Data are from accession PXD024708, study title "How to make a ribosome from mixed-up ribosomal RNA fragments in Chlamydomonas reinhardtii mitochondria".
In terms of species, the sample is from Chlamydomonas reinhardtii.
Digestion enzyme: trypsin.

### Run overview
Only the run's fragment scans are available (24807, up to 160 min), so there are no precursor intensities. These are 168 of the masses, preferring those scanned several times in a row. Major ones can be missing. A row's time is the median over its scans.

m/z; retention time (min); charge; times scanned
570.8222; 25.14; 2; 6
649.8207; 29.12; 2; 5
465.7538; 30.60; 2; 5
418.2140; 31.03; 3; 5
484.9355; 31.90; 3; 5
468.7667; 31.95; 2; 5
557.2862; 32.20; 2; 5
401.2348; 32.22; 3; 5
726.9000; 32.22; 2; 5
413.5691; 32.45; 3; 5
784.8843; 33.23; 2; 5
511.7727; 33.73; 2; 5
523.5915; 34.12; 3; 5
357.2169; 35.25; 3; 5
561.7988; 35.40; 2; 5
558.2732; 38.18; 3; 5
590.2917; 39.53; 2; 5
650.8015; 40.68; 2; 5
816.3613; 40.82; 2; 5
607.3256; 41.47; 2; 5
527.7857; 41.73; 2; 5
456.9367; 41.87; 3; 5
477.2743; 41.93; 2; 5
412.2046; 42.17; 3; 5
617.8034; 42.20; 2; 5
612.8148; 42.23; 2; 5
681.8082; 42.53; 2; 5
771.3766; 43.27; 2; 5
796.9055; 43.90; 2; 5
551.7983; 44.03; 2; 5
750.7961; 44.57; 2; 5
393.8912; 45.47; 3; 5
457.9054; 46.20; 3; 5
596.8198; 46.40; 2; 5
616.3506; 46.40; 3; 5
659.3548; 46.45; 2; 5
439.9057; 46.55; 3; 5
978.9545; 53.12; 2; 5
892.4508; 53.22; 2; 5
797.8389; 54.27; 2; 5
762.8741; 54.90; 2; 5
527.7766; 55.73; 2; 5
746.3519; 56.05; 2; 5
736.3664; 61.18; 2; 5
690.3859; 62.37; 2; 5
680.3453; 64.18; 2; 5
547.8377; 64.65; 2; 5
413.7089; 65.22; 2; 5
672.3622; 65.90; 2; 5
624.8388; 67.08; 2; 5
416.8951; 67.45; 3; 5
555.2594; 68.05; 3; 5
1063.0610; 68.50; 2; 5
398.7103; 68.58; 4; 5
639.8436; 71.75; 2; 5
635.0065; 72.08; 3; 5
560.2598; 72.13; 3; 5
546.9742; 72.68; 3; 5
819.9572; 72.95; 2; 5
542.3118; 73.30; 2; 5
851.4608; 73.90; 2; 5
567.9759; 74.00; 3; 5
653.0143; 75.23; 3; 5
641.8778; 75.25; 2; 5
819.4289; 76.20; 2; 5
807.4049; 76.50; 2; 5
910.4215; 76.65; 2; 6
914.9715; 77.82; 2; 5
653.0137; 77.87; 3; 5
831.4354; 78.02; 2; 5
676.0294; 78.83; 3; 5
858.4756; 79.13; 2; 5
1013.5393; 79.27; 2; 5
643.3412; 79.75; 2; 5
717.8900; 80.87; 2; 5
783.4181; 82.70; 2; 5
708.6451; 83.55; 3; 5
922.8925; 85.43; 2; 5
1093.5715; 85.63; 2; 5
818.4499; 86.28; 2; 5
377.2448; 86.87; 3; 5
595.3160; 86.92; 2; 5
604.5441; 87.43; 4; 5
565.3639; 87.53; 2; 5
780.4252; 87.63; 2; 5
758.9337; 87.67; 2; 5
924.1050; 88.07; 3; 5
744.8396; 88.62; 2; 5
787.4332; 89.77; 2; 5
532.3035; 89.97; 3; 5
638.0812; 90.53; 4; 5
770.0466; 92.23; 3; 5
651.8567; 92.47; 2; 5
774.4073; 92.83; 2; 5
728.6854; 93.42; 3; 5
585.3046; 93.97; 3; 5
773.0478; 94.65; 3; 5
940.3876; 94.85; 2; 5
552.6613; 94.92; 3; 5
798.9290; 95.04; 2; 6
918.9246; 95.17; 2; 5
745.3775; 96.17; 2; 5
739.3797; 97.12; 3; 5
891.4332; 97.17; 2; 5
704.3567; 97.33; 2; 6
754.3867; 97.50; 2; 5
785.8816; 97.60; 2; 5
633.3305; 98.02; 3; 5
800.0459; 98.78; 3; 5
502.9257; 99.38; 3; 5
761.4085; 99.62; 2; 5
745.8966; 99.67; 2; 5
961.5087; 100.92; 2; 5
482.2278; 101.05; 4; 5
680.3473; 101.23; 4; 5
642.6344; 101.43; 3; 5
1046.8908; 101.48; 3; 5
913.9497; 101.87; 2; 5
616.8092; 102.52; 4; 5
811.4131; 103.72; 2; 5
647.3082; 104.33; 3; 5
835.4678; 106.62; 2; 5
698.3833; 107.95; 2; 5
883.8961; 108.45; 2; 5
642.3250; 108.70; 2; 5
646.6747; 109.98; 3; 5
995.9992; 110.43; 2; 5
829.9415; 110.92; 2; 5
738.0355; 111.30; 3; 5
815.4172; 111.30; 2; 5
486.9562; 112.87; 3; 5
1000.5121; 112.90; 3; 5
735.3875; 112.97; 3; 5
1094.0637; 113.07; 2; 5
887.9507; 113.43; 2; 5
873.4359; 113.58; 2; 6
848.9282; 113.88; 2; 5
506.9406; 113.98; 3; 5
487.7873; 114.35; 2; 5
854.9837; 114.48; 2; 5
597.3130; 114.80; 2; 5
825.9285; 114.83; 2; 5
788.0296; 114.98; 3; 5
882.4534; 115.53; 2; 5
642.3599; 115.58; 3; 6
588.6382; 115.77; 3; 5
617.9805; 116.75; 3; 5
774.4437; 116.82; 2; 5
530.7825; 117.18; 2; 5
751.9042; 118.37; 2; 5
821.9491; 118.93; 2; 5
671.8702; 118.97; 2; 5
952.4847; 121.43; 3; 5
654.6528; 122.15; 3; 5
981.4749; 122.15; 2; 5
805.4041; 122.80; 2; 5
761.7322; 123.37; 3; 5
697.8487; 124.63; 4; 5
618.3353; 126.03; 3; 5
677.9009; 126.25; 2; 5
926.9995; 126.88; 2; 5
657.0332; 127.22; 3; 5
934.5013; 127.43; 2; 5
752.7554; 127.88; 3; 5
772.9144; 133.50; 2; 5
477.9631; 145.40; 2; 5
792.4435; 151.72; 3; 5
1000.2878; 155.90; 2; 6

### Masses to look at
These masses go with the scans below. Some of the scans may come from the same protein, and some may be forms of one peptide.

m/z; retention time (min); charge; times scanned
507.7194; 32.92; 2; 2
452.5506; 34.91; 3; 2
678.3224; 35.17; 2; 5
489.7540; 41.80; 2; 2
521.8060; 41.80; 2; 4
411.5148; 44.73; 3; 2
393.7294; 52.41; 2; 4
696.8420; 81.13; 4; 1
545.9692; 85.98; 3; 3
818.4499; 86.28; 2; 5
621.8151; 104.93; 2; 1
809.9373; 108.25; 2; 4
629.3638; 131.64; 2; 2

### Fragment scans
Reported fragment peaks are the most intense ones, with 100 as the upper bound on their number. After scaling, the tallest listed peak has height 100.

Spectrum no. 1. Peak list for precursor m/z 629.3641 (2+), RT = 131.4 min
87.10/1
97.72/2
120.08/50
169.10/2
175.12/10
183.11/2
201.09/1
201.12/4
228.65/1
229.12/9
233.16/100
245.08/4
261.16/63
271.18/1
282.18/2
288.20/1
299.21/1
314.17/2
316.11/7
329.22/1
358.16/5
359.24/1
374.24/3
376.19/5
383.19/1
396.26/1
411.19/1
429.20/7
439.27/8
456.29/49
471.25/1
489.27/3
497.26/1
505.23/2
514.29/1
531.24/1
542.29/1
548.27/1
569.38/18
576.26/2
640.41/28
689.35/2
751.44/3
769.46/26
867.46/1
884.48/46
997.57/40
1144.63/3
Proposed peptide: LFLDEALPALR
Probability correct: 0.99
Other possibilities: nothing close
Ions assigned:
y1	175.12
y2	288.20
y3	359.24
y4	456.29
y5	569.38
y6	640.41
y7	769.46
y8	884.48
y9	997.57
y10	1144.63
b2	261.16
b3	374.24
b4	489.27
b6	689.35
y2-NH3	271.18
y4-NH3	439.27
y7-H2O	751.44
y8-NH3	867.46
a2	233.16
internal PA	169.10
internal EA	201.09
internal LD-CO	201.12
internal LD	229.12
internal DE	245.08
internal ALP	282.18
internal EAL	314.17
internal DEA	316.11
internal LDE	358.16
internal FLD	376.19
internal LDEA	429.20
internal FLDE	505.23
immonium F	120.08

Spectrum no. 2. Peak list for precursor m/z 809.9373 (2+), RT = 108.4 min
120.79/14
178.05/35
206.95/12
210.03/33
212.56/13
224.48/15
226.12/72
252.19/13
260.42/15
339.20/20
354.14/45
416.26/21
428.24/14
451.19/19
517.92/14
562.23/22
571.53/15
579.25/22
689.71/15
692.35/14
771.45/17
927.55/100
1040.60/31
Proposed peptide: (pyro)-QQNPQLGVQQVLQR
Probability correct: 0.90
Other possibilities: nothing close
Ions assigned:
y3	416.26
y6	771.45
y8	927.55
y9	1040.60
b3	354.14
b4	451.19
b5	579.25
b6	692.35
b5-NH3	562.23
internal PQ	226.12
internal PQL	339.20

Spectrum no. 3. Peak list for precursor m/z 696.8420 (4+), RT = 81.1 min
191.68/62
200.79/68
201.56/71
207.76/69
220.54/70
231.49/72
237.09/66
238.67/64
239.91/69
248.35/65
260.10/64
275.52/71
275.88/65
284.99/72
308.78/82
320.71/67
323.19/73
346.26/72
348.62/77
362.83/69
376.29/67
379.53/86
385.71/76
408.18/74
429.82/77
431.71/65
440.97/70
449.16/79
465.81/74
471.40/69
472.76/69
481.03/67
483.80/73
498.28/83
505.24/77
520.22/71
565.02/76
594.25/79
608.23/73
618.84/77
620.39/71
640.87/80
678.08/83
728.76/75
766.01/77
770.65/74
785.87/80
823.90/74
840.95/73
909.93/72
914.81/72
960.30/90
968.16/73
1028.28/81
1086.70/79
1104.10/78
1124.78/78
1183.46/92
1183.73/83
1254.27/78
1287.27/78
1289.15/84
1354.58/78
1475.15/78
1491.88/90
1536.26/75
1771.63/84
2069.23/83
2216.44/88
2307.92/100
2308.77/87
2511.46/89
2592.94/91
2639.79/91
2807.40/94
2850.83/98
Proposed peptide: none found

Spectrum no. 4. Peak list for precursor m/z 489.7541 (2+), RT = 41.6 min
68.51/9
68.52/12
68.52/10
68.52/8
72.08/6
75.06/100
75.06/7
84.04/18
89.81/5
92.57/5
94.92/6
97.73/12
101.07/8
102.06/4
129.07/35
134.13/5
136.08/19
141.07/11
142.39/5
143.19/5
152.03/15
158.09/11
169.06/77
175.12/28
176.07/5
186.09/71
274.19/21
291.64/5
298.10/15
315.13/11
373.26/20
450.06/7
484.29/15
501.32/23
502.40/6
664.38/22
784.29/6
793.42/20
Proposed peptide: GQEYQVVR
Probability correct: 0.99
Other possibilities: nothing close
Ions assigned:
y1	175.12
y2	274.19
y3	373.26
y4	501.32
y5	664.38
y6	793.42
b2	186.09
b3	315.13
y4-NH3	484.29
b2-NH3	169.06
b3-NH3	298.10
a2	158.09
immonium V	72.08
immonium E-H2O	84.04
immonium Q	101.07
immonium E	102.06
immonium Y	136.08

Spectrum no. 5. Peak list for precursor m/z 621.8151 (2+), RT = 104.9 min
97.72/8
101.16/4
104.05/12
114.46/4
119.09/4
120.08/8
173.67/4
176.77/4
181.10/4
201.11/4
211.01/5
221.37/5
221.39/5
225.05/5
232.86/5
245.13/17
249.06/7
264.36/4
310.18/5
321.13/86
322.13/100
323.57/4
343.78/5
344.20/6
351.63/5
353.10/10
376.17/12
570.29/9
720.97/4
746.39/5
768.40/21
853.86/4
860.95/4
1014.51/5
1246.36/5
Proposed peptide: MPFVPTPYYK
Probability correct: 0.99
Other possibilities: nothing close
Ions assigned:
y2	310.18
y4	570.29
y6	768.40
y8	1014.51
b3	376.17
a2	201.11
immonium M	104.05
immonium F	120.08

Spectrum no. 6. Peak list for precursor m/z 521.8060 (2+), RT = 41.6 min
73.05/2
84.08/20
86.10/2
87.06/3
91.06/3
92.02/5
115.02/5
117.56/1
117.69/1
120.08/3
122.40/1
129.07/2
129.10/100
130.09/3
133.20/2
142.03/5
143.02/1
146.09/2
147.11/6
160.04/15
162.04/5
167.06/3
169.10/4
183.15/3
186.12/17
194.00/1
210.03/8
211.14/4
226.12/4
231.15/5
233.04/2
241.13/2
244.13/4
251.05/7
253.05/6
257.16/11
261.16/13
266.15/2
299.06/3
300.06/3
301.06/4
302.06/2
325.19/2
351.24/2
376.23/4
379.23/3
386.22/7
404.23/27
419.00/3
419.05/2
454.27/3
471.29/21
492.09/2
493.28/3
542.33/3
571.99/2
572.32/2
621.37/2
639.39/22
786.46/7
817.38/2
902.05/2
Proposed peptide: AGKFPAPINK
Probability correct: 0.99
Other possibilities: nothing close
Ions assigned:
y1	147.11
y2	261.16
y4	471.29
y5	542.33
y6	639.39
y7	786.46
b2	129.07
b3	257.16
b4	404.23
b6	572.32
y1-H2O	129.10
y1-NH3	130.09
y2-NH3	244.13
y4-NH3	454.27
b4-H2O	386.22
a4	376.23
internal PAP	266.15
internal PIN	325.19
internal PAPI	379.23
internal PAPIN	493.28
immonium K-NH3	84.08
immonium L/I	86.10
immonium N	87.06
immonium F	120.08

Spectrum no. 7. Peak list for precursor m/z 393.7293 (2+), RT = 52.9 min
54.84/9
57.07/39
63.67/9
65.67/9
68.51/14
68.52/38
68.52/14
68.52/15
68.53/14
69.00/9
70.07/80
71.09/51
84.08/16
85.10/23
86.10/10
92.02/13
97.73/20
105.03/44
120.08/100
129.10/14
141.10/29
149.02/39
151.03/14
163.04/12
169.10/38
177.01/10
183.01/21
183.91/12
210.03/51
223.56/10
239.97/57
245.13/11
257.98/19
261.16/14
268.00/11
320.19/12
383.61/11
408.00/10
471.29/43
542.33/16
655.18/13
Relative to scan 6, the neutral mass is about 256.15 Da lighter. The peaks in common include that scan's y2, y4 and y5.
Proposed peptide: FPAPINK
Probability correct: 0.95
Other possibilities: nothing close
Ions assigned:
y2	261.16
y4	471.29
y5	542.33
y6++	320.19
b2	245.13
y1-H2O	129.10
immonium P	70.07
immonium K-NH3	84.08
immonium L/I	86.10
immonium F	120.08

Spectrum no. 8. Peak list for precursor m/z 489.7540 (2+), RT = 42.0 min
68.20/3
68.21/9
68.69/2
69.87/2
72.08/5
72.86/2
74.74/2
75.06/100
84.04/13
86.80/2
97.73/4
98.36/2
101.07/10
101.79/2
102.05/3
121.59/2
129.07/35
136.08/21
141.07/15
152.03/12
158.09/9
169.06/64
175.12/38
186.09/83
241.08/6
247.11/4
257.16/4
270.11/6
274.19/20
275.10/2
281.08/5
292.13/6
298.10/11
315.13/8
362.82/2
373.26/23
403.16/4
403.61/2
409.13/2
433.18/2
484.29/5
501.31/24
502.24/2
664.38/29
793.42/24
Same precursor as scan 4 and at about the same time. Shared peaks include that scan's b2, b3, y1, y2, y3, y4, y5 and y6.
Proposed peptide: GQEYQVVR
Probability correct: 0.99
Other possibilities: nothing close
Ions assigned:
y1	175.12
y2	274.19
y3	373.26
y4	501.31
y5	664.38
y6	793.42
b2	186.09
b3	315.13
y2-NH3	257.16
y4-NH3	484.29
b2-NH3	169.06
b3-NH3	298.10
a2	158.09
internal YQ	292.13
immonium V	72.08
immonium E-H2O	84.04
immonium Q	101.07
immonium E	102.05
immonium Y	136.08

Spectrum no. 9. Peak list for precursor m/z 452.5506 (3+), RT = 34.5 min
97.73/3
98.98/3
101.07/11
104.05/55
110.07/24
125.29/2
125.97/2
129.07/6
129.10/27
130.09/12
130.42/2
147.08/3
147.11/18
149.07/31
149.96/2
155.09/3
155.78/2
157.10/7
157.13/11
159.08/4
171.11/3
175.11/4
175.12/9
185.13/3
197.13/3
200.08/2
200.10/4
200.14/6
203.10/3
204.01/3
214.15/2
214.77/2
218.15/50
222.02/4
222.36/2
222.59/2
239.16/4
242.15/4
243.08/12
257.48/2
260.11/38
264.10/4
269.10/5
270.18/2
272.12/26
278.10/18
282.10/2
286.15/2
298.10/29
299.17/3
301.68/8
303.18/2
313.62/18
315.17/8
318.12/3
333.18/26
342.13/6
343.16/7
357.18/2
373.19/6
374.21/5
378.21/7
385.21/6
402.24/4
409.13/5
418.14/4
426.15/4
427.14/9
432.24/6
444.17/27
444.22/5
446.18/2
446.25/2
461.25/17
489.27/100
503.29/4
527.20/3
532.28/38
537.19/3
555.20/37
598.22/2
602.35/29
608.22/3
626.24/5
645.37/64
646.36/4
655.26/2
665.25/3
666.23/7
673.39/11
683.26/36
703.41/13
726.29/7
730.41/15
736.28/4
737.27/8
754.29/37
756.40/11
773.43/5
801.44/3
Proposed peptide: HC(cam)EQAGAIGVDAK
Probability correct: 0.99
Other possibilities: nothing close
Ions assigned:
y1	147.11
y2	218.15
y3	333.18
y4	432.24
y5	489.27
y6	602.35
y6++	301.68
y7	673.39
y8	730.41
y9	801.44
b2	298.10
b3	427.14
b4	555.20
b4++	278.10
b5	626.24
b5++	313.62
b6	683.26
b6++	342.13
b7	754.29
y1-H2O	129.10
y1-NH3	130.09
y2-H2O	200.14
y3-H2O	315.17
b3-H2O	409.13
b4-H2O	537.19
b4-H2O++	269.10
b5-H2O	608.22
b6-H2O	665.25
b6-NH3	666.23
b7-H2O	736.28
b7-NH3	737.27
a4	527.20
a6	655.26
a7	726.29
internal AG	129.07
internal GV	157.10
internal AI-CO	157.13
internal IG	171.11
internal AI	185.13
internal QA	200.10
internal GAI	242.15
internal IGV	270.18
internal GVD	272.12
internal GAIG	299.17
internal GVDA	343.16
internal IGVD	385.21
internal C(cam)EQ	418.14
immonium Q	101.07
immonium H	110.07

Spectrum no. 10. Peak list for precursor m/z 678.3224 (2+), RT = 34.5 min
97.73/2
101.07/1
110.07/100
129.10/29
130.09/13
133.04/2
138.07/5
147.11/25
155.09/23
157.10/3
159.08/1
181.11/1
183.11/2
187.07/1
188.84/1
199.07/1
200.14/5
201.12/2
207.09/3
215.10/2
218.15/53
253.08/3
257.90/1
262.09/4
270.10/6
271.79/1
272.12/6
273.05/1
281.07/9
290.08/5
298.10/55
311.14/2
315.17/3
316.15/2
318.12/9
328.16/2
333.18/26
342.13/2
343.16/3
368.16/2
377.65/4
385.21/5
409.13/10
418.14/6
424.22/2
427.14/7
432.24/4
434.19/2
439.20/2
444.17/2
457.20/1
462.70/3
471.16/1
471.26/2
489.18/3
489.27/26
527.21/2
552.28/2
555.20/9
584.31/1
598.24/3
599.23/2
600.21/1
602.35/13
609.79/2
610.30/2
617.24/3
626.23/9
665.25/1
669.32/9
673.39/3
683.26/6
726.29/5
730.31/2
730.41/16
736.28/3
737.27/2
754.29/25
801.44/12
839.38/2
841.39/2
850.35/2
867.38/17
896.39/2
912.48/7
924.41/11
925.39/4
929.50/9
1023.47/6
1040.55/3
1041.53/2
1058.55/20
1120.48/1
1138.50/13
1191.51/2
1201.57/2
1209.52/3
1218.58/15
The same neutral mass as scan 9, at another charge and at about the same time. Shared peaks include scan 9's y2, y3, y4, y5, y6, y7, y8 and y9.
Proposed peptide: HC(cam)EQAGAIGVDAK
Probability correct: 0.99
Other possibilities: nothing close
Ions assigned:
y1	147.11
y2	218.15
y3	333.18
y4	432.24
y5	489.27
y6	602.35
y7	673.39
y8	730.41
y9	801.44
y10	929.50
y11	1058.55
y12	1218.58
y12++	609.79
b2	298.10
b3	427.14
b4	555.20
b5	626.23
b6	683.26
b6++	342.13
b7	754.29
b7++	377.65
b8	867.38
b8++	434.19
b9	924.41
b9++	462.70
b10	1023.47
b11	1138.50
b12	1209.52
y1-H2O	129.10
y1-NH3	130.09
y2-H2O	200.14
y2-NH3	201.12
y3-H2O	315.17
y3-NH3	316.15
y5-H2O	471.26
y10-NH3	912.48
y11-H2O	1040.55
y11-NH3	1041.53
b3-H2O	409.13
b6-H2O	665.25
b7-H2O	736.28
b7-NH3	737.27
b8-NH3	850.35
b11-H2O	1120.48
b12-H2O	1191.51
a2	270.10
a4	527.21
a5	598.24
a7	726.29
a8	839.38
p-H2O++	669.32
internal GV	157.10
internal DA-CO	159.08
internal DA	187.07
internal VD	215.10
internal C(cam)E-CO	262.09
internal GVD	272.12
internal C(cam)E	290.08
internal QAGA	328.16
internal GVDA	343.16
internal IGVD	385.21
internal C(cam)EQ	418.14
immonium Q	101.07
immonium H	110.07
immonium C(cam)	133.04

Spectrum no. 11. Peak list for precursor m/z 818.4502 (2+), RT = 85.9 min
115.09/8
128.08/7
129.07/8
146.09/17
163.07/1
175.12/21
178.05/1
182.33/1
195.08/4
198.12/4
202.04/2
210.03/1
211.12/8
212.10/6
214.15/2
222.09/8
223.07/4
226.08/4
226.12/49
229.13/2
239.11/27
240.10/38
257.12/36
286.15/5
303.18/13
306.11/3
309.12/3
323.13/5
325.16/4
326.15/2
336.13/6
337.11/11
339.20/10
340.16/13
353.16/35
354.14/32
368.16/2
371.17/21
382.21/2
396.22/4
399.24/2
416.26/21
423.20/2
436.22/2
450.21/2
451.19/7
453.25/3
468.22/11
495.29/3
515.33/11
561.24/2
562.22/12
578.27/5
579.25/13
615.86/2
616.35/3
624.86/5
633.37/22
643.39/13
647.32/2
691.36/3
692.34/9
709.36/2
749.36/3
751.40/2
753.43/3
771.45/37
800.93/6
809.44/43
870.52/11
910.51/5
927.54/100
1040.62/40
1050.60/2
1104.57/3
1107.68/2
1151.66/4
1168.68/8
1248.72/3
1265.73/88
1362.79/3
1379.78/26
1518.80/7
Compared with scan 2, this peptide measures about 17.03 Da heavier. Recurring here: that scan's y3, y6, y8 and y9. Shifted by that mass: that scan's b3 to 371.17, b4 to 468.22.
Proposed peptide: QQNPQLGVQQVLQR
Probability correct: 0.99
Other possibilities: nothing close
Ions assigned:
y1	175.12
y2	303.18
y3	416.26
y4	515.33
y5	643.39
y6	771.45
y7	870.52
y8	927.54
y9	1040.62
y10	1168.68
y11	1265.73
y11++	633.37
y12	1379.78
b2	257.12
b3	371.17
b4	468.22
b6	709.36
y2-NH3	286.15
y3-NH3	399.24
y8-NH3	910.51
y10-NH3	1151.66
y11-NH3++	624.86
b2-H2O	239.11
b2-NH3	240.10
b3-H2O	353.16
b3-NH3	354.14
b4-NH3	451.19
b5-H2O	578.27
b5-NH3	579.25
b6-H2O	691.36
b6-NH3	692.34
b7-NH3	749.36
a2	229.13
p-H2O++	809.44
internal PQ-CO	198.12
internal NP	212.10
internal PQ	226.12
internal PQL	339.20
internal QNP	340.16
internal PQLG	396.22
internal NPQL	453.25
internal PQLGV	495.29

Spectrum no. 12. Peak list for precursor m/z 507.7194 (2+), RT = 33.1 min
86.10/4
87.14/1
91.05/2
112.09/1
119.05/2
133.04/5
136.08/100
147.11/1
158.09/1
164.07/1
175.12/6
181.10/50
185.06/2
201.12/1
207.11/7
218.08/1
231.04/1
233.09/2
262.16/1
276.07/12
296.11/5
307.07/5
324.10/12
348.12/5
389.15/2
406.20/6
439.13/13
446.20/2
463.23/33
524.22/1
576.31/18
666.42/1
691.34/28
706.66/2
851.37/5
Proposed peptide: YC(cam)DIGGSSR
Probability correct: 0.99
Other possibilities: nothing close
Ions assigned:
y1	175.12
y4	406.20
y5	463.23
y6	576.31
y7	691.34
y8	851.37
b2	324.10
b3	439.13
y1-NH3	158.09
y5-NH3	446.20
a2	296.11
internal C(cam)D	276.07
internal C(cam)DI	389.15
immonium L/I	86.10
immonium R-NH3	112.09
immonium C(cam)	133.04
immonium Y	136.08

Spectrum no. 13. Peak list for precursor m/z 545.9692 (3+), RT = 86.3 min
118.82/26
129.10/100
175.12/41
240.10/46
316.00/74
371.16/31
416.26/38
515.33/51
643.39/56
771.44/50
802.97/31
The same neutral mass as scan 11, at another charge and at about the same time. The peaks in common include scan 11's b3, y1, y3, y4, y5 and y6.
Proposed peptide: QQNPQLGVQQVLQR
Probability correct: 0.90
Other possibilities: nothing close
Ions assigned:
y1	175.12
y3	416.26
y4	515.33
y5	643.39
y6	771.44
b3	371.16
b2-NH3	240.10

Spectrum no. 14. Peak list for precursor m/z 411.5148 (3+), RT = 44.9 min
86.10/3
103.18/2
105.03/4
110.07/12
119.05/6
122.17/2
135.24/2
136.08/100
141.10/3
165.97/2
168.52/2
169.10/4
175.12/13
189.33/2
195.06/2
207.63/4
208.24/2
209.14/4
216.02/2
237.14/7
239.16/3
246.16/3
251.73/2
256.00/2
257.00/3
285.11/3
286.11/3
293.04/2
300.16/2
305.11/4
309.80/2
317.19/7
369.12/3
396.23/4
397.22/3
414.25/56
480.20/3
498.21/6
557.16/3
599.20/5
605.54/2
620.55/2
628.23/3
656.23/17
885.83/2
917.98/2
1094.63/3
Proposed peptide: no confident match

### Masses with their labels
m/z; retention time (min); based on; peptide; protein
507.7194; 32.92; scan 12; YC(cam)DIGGSSR; Large ribosomal subunit protein mL43 (A0ABF7PHG7)
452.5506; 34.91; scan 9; HC(cam)EQAGAIGVDAK; RPL10A
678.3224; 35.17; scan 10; HC(cam)EQAGAIGVDAK; RPL10A
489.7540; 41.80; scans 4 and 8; GQEYQVVR; Large ribosomal subunit protein mL43 (A0ABF7PHG7)
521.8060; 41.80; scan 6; AGKFPAPINK; RPL10A
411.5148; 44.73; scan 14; unassigned; -
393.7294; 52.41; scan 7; FPAPINK; RPL10A
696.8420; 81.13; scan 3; unassigned; -
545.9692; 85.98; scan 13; QQNPQLGVQQVLQR; Large ribosomal subunit protein mL43 (A0ABF7PHG7)
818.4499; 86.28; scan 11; QQNPQLGVQQVLQR; Large ribosomal subunit protein mL43 (A0ABF7PHG7)
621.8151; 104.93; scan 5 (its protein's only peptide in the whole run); MPFVPTPYYK; Aminomethyltransferase (A0A2K3DYI9) (rests on one peptide)
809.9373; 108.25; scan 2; (pyro)-QQNPQLGVQQVLQR; Large ribosomal subunit protein mL43 (A0ABF7PHG7)
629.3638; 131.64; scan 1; LFLDEALPALR; Large ribosomal subunit protein mL43 (A0ABF7PHG7)

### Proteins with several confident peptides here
- Scans 1, 2, 4, 8, 11, 12 and 13: 4 peptides of Large ribosomal subunit protein mL43 (CHLREDRAFT_182279, A0ABF7PHG7). These scans cover residues 16-24, 28-52 and 94-101 of its 141 residues.
- Scans 6, 7, 9 and 10: 3 peptides of Large ribosomal subunit protein uL1 (RPL10A, Q9SW75). These scans cover residues 71-83 and 129-138 of its 213 residues.